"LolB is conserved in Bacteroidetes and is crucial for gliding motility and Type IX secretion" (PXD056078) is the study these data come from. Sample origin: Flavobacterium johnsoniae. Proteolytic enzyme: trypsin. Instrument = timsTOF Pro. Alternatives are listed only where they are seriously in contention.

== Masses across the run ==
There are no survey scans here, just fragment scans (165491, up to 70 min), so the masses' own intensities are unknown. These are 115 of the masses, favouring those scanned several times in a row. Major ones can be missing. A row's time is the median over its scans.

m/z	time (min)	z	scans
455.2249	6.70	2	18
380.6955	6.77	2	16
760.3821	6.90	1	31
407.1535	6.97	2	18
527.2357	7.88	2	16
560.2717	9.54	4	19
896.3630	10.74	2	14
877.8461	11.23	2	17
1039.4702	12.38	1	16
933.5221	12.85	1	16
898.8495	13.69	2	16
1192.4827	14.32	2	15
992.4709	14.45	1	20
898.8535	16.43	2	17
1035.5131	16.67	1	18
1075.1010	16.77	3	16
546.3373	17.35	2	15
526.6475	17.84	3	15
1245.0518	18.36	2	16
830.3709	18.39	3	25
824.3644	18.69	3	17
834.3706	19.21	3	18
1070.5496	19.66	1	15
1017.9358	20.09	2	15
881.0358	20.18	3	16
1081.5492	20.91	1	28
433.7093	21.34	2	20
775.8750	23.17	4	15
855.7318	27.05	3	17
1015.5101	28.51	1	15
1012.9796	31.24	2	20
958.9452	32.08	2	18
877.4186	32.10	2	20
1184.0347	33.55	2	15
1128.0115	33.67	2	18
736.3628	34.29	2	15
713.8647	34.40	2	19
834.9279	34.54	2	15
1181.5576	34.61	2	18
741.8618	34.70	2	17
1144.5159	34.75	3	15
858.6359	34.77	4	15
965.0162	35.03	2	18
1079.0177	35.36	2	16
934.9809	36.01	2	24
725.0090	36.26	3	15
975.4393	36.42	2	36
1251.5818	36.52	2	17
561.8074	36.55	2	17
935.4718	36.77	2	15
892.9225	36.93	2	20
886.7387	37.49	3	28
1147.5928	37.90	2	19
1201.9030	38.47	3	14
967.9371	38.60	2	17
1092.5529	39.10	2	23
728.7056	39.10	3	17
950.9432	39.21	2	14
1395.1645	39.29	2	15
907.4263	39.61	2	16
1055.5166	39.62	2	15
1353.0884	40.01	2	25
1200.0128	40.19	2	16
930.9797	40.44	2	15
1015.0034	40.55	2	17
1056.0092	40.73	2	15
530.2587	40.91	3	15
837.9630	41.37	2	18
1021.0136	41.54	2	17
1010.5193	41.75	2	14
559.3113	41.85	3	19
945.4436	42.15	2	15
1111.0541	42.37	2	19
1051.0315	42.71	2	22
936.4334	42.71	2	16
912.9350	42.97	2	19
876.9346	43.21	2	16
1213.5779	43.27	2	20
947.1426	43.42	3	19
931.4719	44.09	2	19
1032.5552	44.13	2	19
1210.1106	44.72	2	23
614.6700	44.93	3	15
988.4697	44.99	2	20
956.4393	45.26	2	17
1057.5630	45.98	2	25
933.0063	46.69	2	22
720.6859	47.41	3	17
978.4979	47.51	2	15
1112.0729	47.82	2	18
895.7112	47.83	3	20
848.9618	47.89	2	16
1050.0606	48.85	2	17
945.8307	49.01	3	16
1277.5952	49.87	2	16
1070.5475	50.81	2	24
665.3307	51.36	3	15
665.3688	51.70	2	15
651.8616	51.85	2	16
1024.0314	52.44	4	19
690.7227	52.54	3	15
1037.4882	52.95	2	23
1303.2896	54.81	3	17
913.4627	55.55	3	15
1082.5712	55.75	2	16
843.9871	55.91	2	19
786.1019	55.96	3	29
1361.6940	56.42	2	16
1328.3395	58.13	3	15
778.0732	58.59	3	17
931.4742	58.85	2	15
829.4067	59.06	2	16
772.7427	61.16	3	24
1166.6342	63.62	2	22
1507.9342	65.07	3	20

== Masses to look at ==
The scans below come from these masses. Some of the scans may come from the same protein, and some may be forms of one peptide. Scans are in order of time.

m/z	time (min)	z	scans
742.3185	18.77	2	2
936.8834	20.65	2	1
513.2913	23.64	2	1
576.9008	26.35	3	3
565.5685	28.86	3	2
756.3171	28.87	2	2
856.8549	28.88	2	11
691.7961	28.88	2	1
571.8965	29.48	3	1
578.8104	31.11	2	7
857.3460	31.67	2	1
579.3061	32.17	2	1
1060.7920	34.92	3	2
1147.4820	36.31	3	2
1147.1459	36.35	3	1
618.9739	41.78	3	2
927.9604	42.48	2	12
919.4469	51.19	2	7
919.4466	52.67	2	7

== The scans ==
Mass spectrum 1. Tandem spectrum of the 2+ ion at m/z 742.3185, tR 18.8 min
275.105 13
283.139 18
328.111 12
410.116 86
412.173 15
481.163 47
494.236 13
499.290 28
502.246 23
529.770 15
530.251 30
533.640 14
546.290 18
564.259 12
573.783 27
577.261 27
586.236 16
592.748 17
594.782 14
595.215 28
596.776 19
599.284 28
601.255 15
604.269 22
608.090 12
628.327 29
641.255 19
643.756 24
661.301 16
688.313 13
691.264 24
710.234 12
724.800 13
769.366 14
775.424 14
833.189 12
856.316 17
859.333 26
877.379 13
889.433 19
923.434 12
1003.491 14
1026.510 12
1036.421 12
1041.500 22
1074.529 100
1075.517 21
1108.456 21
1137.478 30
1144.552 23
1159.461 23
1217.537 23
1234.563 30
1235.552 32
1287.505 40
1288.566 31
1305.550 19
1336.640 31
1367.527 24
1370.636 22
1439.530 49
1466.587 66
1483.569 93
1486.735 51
Fragment assignments: 410.116 y_3 | 481.163 y_4 | 499.290 b_5 | 502.246 b_9^2 | 628.327 b_6 | 856.316 y_7 | 889.433 b_8 | 1003.491 b_9 | 1074.529 b_10 | 1217.537 b_11-NH3 | 1234.563 b_11 | 1288.566 b_12-NH3 | 1367.527 y_12-NH3
Candidate: VVGKDEFNNAC[Carbamidomethyl]AC[Carbamidomethyl]
Estimated confidence: near certain

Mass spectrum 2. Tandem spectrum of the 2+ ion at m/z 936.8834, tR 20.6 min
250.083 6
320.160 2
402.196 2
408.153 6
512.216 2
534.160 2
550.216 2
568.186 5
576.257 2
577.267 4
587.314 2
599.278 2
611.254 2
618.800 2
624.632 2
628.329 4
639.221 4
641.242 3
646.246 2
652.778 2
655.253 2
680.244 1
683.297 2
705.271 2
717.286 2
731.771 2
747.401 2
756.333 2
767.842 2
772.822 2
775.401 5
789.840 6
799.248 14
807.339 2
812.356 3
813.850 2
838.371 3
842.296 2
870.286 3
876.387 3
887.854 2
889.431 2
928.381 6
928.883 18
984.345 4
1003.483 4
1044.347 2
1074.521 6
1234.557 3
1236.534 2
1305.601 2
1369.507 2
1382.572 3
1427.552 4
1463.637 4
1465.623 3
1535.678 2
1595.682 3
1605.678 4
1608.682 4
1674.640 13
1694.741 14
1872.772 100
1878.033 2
Relative to scan 1, this peptide measures about 389.13 Da heavier. The peaks in common include scan 1's b_6, b_8, b_9, b_10 and b_11. Moved by the same mass: scan 1's y_3 to 799.248 (y_7 here), y_4 to 870.286 (y_8 here).
Fragment assignments: 250.083 y_2 | 408.153 y_4 | 568.186 y_5 | 628.329 b_6 | 639.221 y_6 | 747.401 a_7 | 775.401 b_7 | 799.248 y_7 | 812.356 b_15^2 | 870.286 y_8 | 889.431 b_8 | 928.381 prec-NH3^2 | 984.345 y_9 | 1003.483 b_9 | 1074.521 b_10 | 1234.557 b_11 | 1305.601 b_12 | 1465.623 b_13 | 1605.678 b_15-H2O | 1674.640 y_15 | 1694.741 b_16 | 1872.772 prec
Candidate: VVGKDEFNNAC[Carbamidomethyl]AC[Carbamidomethyl]SAAC[Carbamidomethyl]
Estimated confidence: near certain

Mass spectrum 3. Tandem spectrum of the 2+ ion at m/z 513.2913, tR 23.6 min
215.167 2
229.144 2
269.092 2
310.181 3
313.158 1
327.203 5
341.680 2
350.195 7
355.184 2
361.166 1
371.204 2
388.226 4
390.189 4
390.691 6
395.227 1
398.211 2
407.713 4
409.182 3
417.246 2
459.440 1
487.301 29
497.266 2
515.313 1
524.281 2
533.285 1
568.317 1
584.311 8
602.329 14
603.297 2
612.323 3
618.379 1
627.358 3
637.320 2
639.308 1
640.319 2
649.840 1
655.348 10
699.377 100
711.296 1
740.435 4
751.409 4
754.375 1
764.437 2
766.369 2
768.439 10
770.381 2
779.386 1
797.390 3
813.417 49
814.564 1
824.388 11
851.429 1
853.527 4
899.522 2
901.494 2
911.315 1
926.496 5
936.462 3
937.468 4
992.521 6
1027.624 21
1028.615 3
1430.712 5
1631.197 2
Fragment assignments: 310.181 b_3-NH3 | 327.203 b_3 | 341.680 y_6-NH3^2 | 350.195 y_6^2 | 371.204 y_3-NH3 | 388.226 y_3 | 398.211 y_7-H2O^2 | 487.301 y_4 | 584.311 y_5-H2O | 602.329 y_5 | 699.377 y_6 | 813.417 y_7 | 926.496 y_8
Candidate: VLNPDVNVR
Estimated confidence: near certain

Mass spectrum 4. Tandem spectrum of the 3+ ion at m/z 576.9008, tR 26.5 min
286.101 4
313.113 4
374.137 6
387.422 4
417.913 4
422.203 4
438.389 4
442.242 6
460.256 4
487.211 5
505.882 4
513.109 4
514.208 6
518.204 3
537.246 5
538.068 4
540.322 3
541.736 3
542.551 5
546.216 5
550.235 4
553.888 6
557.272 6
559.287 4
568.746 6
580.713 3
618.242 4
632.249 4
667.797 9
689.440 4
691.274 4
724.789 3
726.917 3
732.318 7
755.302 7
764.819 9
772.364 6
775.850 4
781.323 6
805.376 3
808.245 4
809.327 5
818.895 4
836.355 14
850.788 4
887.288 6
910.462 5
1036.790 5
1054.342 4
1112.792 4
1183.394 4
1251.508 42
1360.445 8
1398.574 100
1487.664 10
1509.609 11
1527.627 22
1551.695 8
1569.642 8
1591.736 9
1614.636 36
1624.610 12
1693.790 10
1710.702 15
Fragment assignments: 313.113 b_3-H2O | 442.242 y_4-H2O | 460.256 y_4 | 487.211 y_8^2 | 557.272 y_5-H2O | 568.746 y_9^2 | 691.274 y_11-NH3^2 | 755.302 y_12-H2O^2 | 772.364 y_7-CH4SO | 836.355 y_7 | 1251.508 y_10 | 1398.574 y_11 | 1509.609 y_12-H2O | 1527.627 y_12 | 1614.636 y_13
Candidate: NSEFDYHM[Oxidation]NDDLGR
Estimated confidence: near certain

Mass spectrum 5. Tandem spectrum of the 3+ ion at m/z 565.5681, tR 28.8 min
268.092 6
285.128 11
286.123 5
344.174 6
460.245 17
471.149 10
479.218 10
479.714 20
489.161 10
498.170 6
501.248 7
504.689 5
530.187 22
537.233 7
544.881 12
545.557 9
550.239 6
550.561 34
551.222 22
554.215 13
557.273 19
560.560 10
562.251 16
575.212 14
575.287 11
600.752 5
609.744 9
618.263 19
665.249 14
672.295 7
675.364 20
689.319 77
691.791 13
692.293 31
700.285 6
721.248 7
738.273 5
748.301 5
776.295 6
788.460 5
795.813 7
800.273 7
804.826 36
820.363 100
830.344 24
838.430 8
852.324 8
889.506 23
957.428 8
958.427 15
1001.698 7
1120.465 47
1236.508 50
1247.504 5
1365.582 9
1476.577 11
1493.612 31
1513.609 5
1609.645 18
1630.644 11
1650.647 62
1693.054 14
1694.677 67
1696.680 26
Fragment assignments: 460.245 y_4 | 479.218 y_8^2 | 557.273 y_5-H2O | 575.212 b_5 | 575.287 y_5 | 609.744 y_10-NH3^2 | 618.263 y_10^2 | 672.295 y_6-NH3 | 689.319 y_6 | 691.791 y_11^2 | 721.248 b_6-NH3 | 738.273 b_6 | 820.363 y_7 | 957.428 y_8 | 1120.465 y_9 | 1493.612 y_12-H2O
Candidate: NS[Dehydrated]EFDYHMNDDLGR
Estimated confidence: toss-up
Lower-ranked matches: NSE[Dehydrated]FDYHMNDDLGR [toss-up]
Positional isomers that this scan does not fully resolve.

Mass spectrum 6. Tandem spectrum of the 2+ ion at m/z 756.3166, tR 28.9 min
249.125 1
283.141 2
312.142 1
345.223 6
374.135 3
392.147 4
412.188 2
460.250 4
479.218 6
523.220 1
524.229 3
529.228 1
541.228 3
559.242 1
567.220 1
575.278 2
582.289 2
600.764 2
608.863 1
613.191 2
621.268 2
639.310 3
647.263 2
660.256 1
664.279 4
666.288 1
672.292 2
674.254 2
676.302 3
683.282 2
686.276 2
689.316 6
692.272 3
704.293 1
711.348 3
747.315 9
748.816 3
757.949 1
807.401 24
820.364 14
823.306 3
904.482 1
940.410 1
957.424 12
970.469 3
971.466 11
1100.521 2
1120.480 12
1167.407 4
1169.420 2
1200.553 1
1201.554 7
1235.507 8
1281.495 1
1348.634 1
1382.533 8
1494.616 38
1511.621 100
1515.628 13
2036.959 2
Fragment assignments: 249.125 a_2 | 345.223 y_3 | 374.135 b_3-H2O | 392.147 b_3 | 460.250 y_4 | 479.218 y_8^2 | 575.278 y_5 | 660.256 b_11-H2O^2 | 672.292 y_6-NH3 | 674.254 b_5-H2O | 683.282 y_11-NH3^2 | 689.316 y_6 | 692.272 b_5 | 747.315 prec-H2O^2 | 820.364 y_7 | 823.306 b_6 | 940.410 y_8-NH3 | 957.424 y_8 | 1120.480 y_9 | 1167.407 b_9 | 1235.507 y_10 | 1511.621 prec
Candidate: EFDYHMNDDLGR
Estimated confidence: near certain

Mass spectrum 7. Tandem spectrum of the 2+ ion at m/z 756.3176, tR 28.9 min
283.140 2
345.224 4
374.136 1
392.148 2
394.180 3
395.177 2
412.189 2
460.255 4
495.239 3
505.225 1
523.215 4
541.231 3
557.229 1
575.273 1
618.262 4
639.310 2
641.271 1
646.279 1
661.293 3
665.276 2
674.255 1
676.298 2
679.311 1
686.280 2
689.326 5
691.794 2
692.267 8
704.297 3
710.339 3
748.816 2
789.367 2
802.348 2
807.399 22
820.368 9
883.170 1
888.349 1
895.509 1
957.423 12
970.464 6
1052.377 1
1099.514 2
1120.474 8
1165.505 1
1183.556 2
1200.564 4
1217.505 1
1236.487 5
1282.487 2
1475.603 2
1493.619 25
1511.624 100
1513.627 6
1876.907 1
Same precursor as scan 6 and at about the same time. Recurring here: that scan's b_5, y_3, y_4, y_5, y_6, y_7, y_8 and y_9.
Fragment assignments: 345.224 y_3 | 374.136 b_3-H2O | 392.148 b_3 | 460.255 y_4 | 575.273 y_5 | 618.262 y_10^2 | 674.255 b_5-H2O | 689.326 y_6 | 691.794 y_11^2 | 692.267 b_5 | 802.348 y_7-H2O | 820.368 y_7 | 957.423 y_8 | 1052.377 b_8 | 1120.474 y_9 | 1217.505 y_10-H2O | 1511.624 prec
Candidate: EFDYHMNDDLGR
Estimated confidence: near certain

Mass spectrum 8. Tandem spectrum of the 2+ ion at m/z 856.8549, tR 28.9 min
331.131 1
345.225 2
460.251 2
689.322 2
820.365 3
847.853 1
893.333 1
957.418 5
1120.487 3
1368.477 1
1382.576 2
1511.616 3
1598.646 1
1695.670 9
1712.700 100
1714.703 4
Compared with scan 4, this peptide measures about 15.99 Da lighter. Recurring here: that scan's y_4. Moved by the same mass: that scan's y_7 to 820.365, y_11 to 1382.576, y_12 to 1511.616, y_13 to 1598.646.
Fragment assignments: 331.131 b_3 | 345.225 y_3 | 460.251 y_4 | 689.322 y_6 | 820.365 y_7 | 847.853 prec-H2O^2 | 893.333 b_7 | 957.418 y_8 | 1120.487 y_9 | 1368.477 b_11 | 1382.576 y_11 | 1511.616 y_12 | 1598.646 y_13 | 1712.700 prec
Candidate: NSEFDYHMNDDLGR
Estimated confidence: near certain

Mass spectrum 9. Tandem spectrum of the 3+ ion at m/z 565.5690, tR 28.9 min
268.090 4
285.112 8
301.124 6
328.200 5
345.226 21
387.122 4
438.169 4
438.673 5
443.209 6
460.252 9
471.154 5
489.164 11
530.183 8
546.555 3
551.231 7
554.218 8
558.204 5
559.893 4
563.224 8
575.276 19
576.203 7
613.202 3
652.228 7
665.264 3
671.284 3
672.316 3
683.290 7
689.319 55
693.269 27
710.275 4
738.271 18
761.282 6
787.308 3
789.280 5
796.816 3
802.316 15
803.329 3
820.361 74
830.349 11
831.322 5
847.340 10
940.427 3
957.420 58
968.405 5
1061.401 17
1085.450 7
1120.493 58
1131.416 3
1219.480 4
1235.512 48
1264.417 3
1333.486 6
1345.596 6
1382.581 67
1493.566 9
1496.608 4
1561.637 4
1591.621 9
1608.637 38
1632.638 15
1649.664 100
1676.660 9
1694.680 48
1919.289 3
Compared with scan 8, this peptide measures about 18.01 Da lighter. The peaks in common include scan 8's y_3, y_4, y_6, y_7, y_8, y_9 and y_11.
Fragment assignments: 328.200 y_3-NH3 | 345.226 y_3 | 438.169 b_7^2 | 460.252 y_4 | 559.893 prec-NH3^3 | 563.224 int. FDYH | 575.276 y_5 | 689.319 y_6 | 710.275 a_6 | 738.271 b_6 | 803.329 y_7-NH3 | 820.361 y_7 | 957.420 y_8 | 1120.493 y_9 | 1235.512 y_10 | 1382.581 y_11 | 1694.680 prec
Candidate: NS[Dehydrated]EFDYHMNDDLGR
Estimated confidence: toss-up
Lower-ranked matches: NSE[Dehydrated]FDYHMNDDLGR [long shot]
Positional isomers that this scan does not fully resolve.

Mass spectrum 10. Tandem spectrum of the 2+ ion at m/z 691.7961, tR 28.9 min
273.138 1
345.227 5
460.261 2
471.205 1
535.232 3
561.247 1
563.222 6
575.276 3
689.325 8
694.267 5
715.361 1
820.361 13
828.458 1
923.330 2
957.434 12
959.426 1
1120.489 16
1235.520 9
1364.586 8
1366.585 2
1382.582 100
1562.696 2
Relative to scan 6, the neutral mass is about 129.04 Da lighter. The peaks in common include scan 6's y_3, y_5, y_6, y_7, y_8, y_9 and y_10. Shifted by that mass: that scan's b_5 to 563.222 (b_4 here), b_6 to 694.267 (b_5 here).
Fragment assignments: 345.227 y_3 | 535.232 a_4 | 563.222 b_4 | 575.276 y_5 | 689.325 y_6 | 694.267 b_5 | 820.361 y_7 | 923.330 b_7 | 957.434 y_8 | 1120.489 y_9 | 1235.520 y_10 | 1382.582 prec
Candidate: FDYHMNDDLGR
Estimated confidence: near certain

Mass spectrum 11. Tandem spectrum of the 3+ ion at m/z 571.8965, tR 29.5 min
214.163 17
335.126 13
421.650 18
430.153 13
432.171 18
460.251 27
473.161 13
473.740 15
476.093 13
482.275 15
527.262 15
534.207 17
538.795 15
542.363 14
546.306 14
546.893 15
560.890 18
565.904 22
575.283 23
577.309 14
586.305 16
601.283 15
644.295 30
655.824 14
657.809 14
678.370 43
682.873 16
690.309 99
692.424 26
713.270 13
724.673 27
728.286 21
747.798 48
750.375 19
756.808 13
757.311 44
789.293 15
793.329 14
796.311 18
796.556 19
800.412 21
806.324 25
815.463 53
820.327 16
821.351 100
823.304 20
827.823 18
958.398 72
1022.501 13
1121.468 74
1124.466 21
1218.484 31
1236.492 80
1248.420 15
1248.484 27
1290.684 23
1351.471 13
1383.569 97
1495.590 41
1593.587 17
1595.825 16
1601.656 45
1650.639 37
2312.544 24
Compared with scan 8, this peptide measures about 0.97 Da heavier. Shared peaks include scan 8's y_4. Moved by the same mass: scan 8's y_6 to 690.309, y_7 to 821.351, y_8 to 958.398, y_9 to 1121.468, y_11 to 1383.569.
Fragment assignments: 432.171 int. YHM | 460.251 y_4 | 565.904 prec-H2O^3 | 575.283 y_5 | 690.309 y_6 | 747.798 y_12-H2O^2 | 756.808 y_12^2 | 821.351 y_7 | 958.398 y_8 | 1121.468 y_9 | 1218.484 y_10-H2O | 1236.492 y_10 | 1351.471 b_11-H2O | 1383.569 y_11 | 1495.590 y_12-NH3
Candidate: NSEFDYHMN[Deamidated]DDLGR
Estimated confidence: near certain

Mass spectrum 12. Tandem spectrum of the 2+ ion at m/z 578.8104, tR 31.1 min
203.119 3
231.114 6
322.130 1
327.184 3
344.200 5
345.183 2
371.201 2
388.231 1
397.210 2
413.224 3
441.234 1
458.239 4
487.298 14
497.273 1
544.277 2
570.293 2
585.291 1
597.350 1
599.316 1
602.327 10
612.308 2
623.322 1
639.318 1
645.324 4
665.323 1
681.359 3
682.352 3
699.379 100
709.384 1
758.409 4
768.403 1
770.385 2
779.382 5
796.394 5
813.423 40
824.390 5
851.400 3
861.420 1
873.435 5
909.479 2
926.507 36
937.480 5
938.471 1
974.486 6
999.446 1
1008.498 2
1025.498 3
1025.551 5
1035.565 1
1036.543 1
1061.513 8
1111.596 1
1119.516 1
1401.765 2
Relative to scan 3, this peptide measures about 131.04 Da heavier. Shared peaks include scan 3's y_3, y_4, y_5, y_6, y_7 and y_8. Shifted by that mass: that scan's b_3 to 458.239 (b_4 here).
Fragment assignments: 203.119 a_2 | 231.114 b_2 | 344.200 b_3 | 371.201 y_3-NH3 | 388.231 y_3 | 458.239 b_4 | 487.298 y_4 | 570.293 prec-NH3^2 | 602.327 y_5 | 682.352 y_6-NH3 | 699.379 y_6 | 796.394 y_7-NH3 | 813.423 y_7 | 909.479 y_8-NH3 | 926.507 y_8
Candidate: MVLNPDVNVR
Estimated confidence: near certain

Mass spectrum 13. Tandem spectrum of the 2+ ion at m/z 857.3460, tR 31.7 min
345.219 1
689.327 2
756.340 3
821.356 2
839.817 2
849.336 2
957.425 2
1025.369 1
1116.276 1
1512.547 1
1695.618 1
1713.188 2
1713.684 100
Relative to scan 8, the neutral mass is about 0.98 Da heavier. Shared peaks include that scan's y_3, y_6 and y_8.
Fragment assignments: 345.219 y_3 | 689.327 y_6 | 957.425 y_8 | 1025.369 b_8 | 1713.684 prec
Candidate: N[Deamidated]SEFDYHMNDDLGR
Estimated confidence: toss-up

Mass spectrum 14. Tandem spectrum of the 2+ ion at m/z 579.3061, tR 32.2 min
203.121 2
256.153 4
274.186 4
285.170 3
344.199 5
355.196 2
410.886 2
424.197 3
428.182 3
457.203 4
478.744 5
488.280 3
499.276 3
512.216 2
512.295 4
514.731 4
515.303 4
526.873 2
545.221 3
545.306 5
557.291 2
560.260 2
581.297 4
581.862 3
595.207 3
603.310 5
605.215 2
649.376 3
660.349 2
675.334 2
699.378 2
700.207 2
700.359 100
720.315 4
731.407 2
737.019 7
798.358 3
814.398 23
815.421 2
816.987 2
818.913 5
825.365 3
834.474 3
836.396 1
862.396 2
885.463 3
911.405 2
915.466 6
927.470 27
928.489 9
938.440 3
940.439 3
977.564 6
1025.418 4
Relative to scan 12, the neutral mass is about 0.99 Da heavier. Recurring here: scan 12's b_3. Moved by the same mass: scan 12's y_4 to 488.280, y_5 to 603.310, y_6 to 700.359, y_7 to 814.398.
Fragment assignments: 203.121 a_2 | 274.186 y_2 | 344.199 b_3 | 488.280 y_4 | 603.310 y_5 | 700.359 y_6 | 814.398 y_7
Candidate: MVLNPDVN[Deamidated]VR
Estimated confidence: very likely

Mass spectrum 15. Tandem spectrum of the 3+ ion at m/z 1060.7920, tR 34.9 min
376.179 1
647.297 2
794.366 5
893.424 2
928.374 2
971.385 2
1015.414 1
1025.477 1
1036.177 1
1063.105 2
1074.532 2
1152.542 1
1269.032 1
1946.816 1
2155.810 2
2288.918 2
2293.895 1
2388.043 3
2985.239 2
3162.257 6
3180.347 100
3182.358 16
Fragment assignments: 376.179 y_3 | 647.297 y_6 | 794.366 y_7 | 893.424 y_8 | 971.385 b_18^2 | 1074.532 b_10 | 1152.542 y_11 | 1946.816 y_19 | 3180.347 prec
Candidate: VVGKDEFNNAC[Carbamidomethyl]AC[Carbamidomethyl]SAAC[Carbamidomethyl]SSGAMVFGDVNDK
Estimated confidence: very likely

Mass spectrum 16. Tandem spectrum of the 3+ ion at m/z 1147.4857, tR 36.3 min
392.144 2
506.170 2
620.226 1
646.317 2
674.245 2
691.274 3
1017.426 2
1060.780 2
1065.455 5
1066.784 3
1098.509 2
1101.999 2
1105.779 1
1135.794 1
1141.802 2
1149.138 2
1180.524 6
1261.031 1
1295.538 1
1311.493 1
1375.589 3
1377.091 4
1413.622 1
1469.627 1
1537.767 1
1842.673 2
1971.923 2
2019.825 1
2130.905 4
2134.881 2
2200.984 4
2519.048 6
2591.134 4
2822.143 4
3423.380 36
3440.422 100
Fragment assignments: 392.144 b_3 | 620.226 b_5 | 674.245 b_6-NH3 | 691.274 b_6 | 1141.802 prec-NH3^3 | 1311.493 b_12 | 1375.589 y_26^2 | 2200.984 y_21 | 2519.048 y_24 | 3440.422 prec
Candidate: DEFNNAC[Carbamidomethyl]AC[Carbamidomethyl]SAAC[Carbamidomethyl]SSGAMVFGDVNDKESEVAK
Estimated confidence: toss-up

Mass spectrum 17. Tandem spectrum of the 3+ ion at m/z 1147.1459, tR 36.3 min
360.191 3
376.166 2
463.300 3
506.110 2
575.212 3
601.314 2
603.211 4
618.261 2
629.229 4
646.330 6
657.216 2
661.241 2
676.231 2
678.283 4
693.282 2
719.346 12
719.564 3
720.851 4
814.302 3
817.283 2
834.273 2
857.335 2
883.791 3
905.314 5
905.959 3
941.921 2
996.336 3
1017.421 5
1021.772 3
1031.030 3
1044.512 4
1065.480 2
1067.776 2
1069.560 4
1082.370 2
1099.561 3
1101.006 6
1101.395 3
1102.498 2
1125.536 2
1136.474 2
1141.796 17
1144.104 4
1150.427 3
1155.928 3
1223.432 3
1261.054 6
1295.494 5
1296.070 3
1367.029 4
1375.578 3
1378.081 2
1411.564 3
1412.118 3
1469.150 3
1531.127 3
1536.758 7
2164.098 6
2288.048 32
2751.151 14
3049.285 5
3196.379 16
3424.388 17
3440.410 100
Fragment assignments: 575.212 a_5 | 603.211 b_5 | 657.216 b_6-NH3 | 719.346 y_13^2 | 834.273 b_7 | 905.314 b_8 | 1223.432 b_11 | 1536.758 y_14 | 2288.048 y_22
Candidate: DEFN[Ammonia-loss]NAC[Carbamidomethyl]AC[Carbamidomethyl]SAAC[Carbamidomethyl]SSGAM[Oxidation]VFGDVNDKESEVAK
Estimated confidence: long shot
Lower-ranked matches: DEFNN[Ammonia-loss]AC[Carbamidomethyl]AC[Carbamidomethyl]SAAC[Carbamidomethyl]SSGAM[Oxidation]VFGDVNDKESEVAK [long shot]
Positional isomers that this scan does not fully resolve.

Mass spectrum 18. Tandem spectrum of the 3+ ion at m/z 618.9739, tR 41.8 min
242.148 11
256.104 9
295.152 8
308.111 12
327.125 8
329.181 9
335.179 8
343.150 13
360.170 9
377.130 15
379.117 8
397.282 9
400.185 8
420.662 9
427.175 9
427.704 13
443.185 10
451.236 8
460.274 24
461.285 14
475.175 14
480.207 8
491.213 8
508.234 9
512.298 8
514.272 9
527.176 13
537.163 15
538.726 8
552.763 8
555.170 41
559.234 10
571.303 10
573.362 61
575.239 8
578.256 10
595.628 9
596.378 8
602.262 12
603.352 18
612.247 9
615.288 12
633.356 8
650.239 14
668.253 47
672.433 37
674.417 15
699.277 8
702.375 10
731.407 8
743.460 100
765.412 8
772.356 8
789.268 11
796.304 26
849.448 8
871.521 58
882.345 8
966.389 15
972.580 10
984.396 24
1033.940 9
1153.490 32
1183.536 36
Fragment assignments: 242.148 int. IQ | 329.181 y_3-H2O | 377.130 b_3-H2O | 397.282 int. AVIL | 460.274 y_4 | 527.176 a_4 | 537.163 b_4-H2O | 555.170 b_4 | 573.362 y_5 | 650.239 b_5-H2O | 668.253 b_5 | 672.433 y_6 | 743.460 y_7 | 796.304 b_6 | 871.521 y_8 | 966.389 b_8-H2O | 972.580 y_9 | 984.396 b_8
Candidate: C[Carbamidomethyl]SFC[Carbamidomethyl]IQSTQAVILEAK
Estimated confidence: near certain

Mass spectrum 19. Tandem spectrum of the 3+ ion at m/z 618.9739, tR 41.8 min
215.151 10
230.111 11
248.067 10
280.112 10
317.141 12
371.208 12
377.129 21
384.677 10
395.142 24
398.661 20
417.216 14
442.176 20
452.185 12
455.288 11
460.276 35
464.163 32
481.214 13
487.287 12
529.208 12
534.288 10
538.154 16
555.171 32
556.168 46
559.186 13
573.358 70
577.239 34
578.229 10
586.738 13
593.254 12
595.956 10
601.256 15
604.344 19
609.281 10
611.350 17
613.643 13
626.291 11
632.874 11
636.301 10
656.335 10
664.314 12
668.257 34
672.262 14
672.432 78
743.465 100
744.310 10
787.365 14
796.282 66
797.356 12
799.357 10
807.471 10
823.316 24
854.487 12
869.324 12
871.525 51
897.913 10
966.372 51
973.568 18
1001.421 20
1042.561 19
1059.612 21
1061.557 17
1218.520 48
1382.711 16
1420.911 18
Same precursor as scan 18 and at about the same time. Recurring here: that scan's b_4, b_5, y_4, y_5, y_6, y_7 and y_8.
Fragment assignments: 248.067 b_2 | 377.129 b_3-H2O | 395.142 b_3 | 455.288 int. VILE | 460.276 y_4 | 555.171 b_4 | 573.358 y_5 | 668.257 b_5 | 672.432 y_6 | 743.465 y_7 | 854.487 y_8-NH3 | 871.525 y_8 | 966.372 b_8-H2O | 1042.561 y_10-NH3 | 1059.612 y_10
Candidate: C[Carbamidomethyl]SFC[Carbamidomethyl]IQSTQAVILEAK
Estimated confidence: near certain

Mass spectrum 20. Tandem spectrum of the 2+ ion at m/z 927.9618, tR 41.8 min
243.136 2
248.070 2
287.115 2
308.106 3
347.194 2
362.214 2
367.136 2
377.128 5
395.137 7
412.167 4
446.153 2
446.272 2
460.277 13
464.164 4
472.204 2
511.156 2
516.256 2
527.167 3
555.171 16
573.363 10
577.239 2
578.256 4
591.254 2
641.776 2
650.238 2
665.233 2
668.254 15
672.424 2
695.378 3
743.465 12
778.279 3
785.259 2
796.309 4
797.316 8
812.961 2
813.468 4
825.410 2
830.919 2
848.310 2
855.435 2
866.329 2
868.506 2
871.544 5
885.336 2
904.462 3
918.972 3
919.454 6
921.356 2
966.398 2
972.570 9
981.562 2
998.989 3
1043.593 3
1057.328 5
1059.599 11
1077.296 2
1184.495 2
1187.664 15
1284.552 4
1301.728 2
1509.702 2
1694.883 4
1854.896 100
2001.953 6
Same neutral mass as scan 18, in a different charge state and at about the same time. The peaks in common include that scan's b_4, b_5, b_6, y_4, y_5, y_6, y_7 and y_9.
Fragment assignments: 248.070 b_2 | 347.194 y_3 | 377.128 b_3-H2O | 395.137 b_3 | 460.277 y_4 | 555.171 b_4 | 573.363 y_5 | 650.238 b_5-H2O | 668.254 b_5 | 672.424 y_6 | 743.465 y_7 | 796.309 b_6 | 866.329 b_7-NH3 | 919.454 prec-NH3^2 | 966.398 b_8-H2O | 972.570 y_9 | 1059.599 y_10 | 1187.664 y_11 | 1694.883 y_15
Candidate: C[Carbamidomethyl]SFC[Carbamidomethyl]IQSTQAVILEAK
Estimated confidence: near certain

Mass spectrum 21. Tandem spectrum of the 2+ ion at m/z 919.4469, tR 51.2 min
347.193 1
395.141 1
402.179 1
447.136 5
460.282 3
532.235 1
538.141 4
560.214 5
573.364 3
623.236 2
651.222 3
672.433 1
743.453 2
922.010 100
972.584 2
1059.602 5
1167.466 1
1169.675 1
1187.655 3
Relative to scan 18, this peptide measures about 17.02 Da lighter. Shared peaks include that scan's y_4, y_5, y_6, y_7 and y_9. Shifted by that mass: scan 18's b_4 to 538.141, b_5 to 651.222.
Fragment assignments: 347.193 y_3 | 460.282 y_4 | 538.141 b_4 | 573.364 y_5 | 623.236 a_5 | 651.222 b_5 | 672.433 y_6 | 743.453 y_7 | 972.584 y_9 | 1059.602 y_10 | 1169.675 y_11-H2O | 1187.655 y_11
Candidate: C[Pyro-carbamidomethyl]SFC[Carbamidomethyl]IQSTQAVILEAK
Estimated confidence: likely

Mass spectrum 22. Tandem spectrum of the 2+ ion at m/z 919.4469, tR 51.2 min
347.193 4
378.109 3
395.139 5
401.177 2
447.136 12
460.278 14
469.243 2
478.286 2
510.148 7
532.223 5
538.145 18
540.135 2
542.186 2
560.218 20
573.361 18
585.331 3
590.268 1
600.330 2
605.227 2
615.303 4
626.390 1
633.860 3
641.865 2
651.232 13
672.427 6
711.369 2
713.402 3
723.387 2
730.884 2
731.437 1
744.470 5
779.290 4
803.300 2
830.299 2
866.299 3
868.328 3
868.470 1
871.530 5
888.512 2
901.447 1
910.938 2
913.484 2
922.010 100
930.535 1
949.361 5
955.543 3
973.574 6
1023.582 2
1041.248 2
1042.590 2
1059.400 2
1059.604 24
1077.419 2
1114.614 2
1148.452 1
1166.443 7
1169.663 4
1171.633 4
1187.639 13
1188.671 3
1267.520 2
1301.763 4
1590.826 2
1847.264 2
Fragment assignments: no assignments
Candidate: no peptide assigned

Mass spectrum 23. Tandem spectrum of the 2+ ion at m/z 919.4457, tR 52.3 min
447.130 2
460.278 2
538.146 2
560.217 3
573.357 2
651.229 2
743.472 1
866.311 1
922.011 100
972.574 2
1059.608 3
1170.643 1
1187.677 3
Fragment assignments: no assignments
Candidate: none found

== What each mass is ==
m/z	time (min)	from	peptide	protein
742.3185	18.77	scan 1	VVGKDEFNNAC[Carbamidomethyl]AC[Carbamidomethyl]	4Fe-4S ferredoxin, iron-sulfur binding domain protein (A5FJF2)
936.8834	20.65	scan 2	VVGKDEFNNAC[Carbamidomethyl]AC[Carbamidomethyl]SAAC[Carbamidomethyl]	4Fe-4S ferredoxin, iron-sulfur binding domain protein (A5FJF2)
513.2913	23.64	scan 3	VLNPDVNVR	4Fe-4S ferredoxin, iron-sulfur binding domain protein (A5FJF2)
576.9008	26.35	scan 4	NSEFDYHM[Oxidation]NDDLGR	4Fe-4S ferredoxin, iron-sulfur binding domain protein (A5FJF2)
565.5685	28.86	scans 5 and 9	NS[Dehydrated]EFDYHMNDDLGR (site uncertain)	4Fe-4S ferredoxin, iron-sulfur binding domain protein (A5FJF2)
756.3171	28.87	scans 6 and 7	EFDYHMNDDLGR	4Fe-4S ferredoxin, iron-sulfur binding domain protein (A5FJF2)
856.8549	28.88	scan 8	NSEFDYHMNDDLGR	4Fe-4S ferredoxin, iron-sulfur binding domain protein (A5FJF2)
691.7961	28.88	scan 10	FDYHMNDDLGR	4Fe-4S ferredoxin, iron-sulfur binding domain protein (A5FJF2)
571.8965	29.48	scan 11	NSEFDYHMN[Deamidated]DDLGR	4Fe-4S ferredoxin, iron-sulfur binding domain protein (A5FJF2)
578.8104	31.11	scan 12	MVLNPDVNVR	4Fe-4S ferredoxin, iron-sulfur binding domain protein (A5FJF2)
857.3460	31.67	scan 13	N[Deamidated]SEFDYHMNDDLGR (uncertain)	4Fe-4S ferredoxin, iron-sulfur binding domain protein (A5FJF2), if the peptide is right
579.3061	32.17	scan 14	MVLNPDVN[Deamidated]VR	4Fe-4S ferredoxin, iron-sulfur binding domain protein (A5FJF2)
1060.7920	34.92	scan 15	VVGKDEFNNAC[Carbamidomethyl]AC[Carbamidomethyl]SAAC[Carbamidomethyl]SSGAMVFGDVNDK	4Fe-4S ferredoxin, iron-sulfur binding domain protein (A5FJF2)
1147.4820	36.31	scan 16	DEFNNAC[Carbamidomethyl]AC[Carbamidomethyl]SAAC[Carbamidomethyl]SSGAMVFGDVNDKESEVAK (uncertain)	4Fe-4S ferredoxin, iron-sulfur binding domain protein (A5FJF2), if the peptide is right
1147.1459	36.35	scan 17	DEFN[Ammonia-loss]NAC[Carbamidomethyl]AC[Carbamidomethyl]SAAC[Carbamidomethyl]SSGAM[Oxidation]VFGDVNDKESEVAK (only a guess)	4Fe-4S ferredoxin, iron-sulfur binding domain protein (A5FJF2), if the peptide is right
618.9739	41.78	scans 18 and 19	C[Carbamidomethyl]SFC[Carbamidomethyl]IQSTQAVILEAK	4Fe-4S ferredoxin, iron-sulfur binding domain protein (A5FJF2)
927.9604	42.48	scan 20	C[Carbamidomethyl]SFC[Carbamidomethyl]IQSTQAVILEAK	4Fe-4S ferredoxin, iron-sulfur binding domain protein (A5FJF2)
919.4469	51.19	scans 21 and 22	C[Pyro-carbamidomethyl]SFC[Carbamidomethyl]IQSTQAVILEAK (uncertain)	4Fe-4S ferredoxin, iron-sulfur binding domain protein (A5FJF2), if the peptide is right
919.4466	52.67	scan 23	unassigned	-

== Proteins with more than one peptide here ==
- Scans 1, 2, 3, 4, 5, 6, 7, 8, 9, 10, 11, 12, 14, 15, 18, 19 and 20: 9 peptides of 4Fe-4S ferredoxin, iron-sulfur binding domain protein (Fjoh_1635, A5FJF2). These scans cover residues 904-927, 935-950 and 955-984 of its 1019 residues. Scans 13, 16, 17 and 21 may belong here too.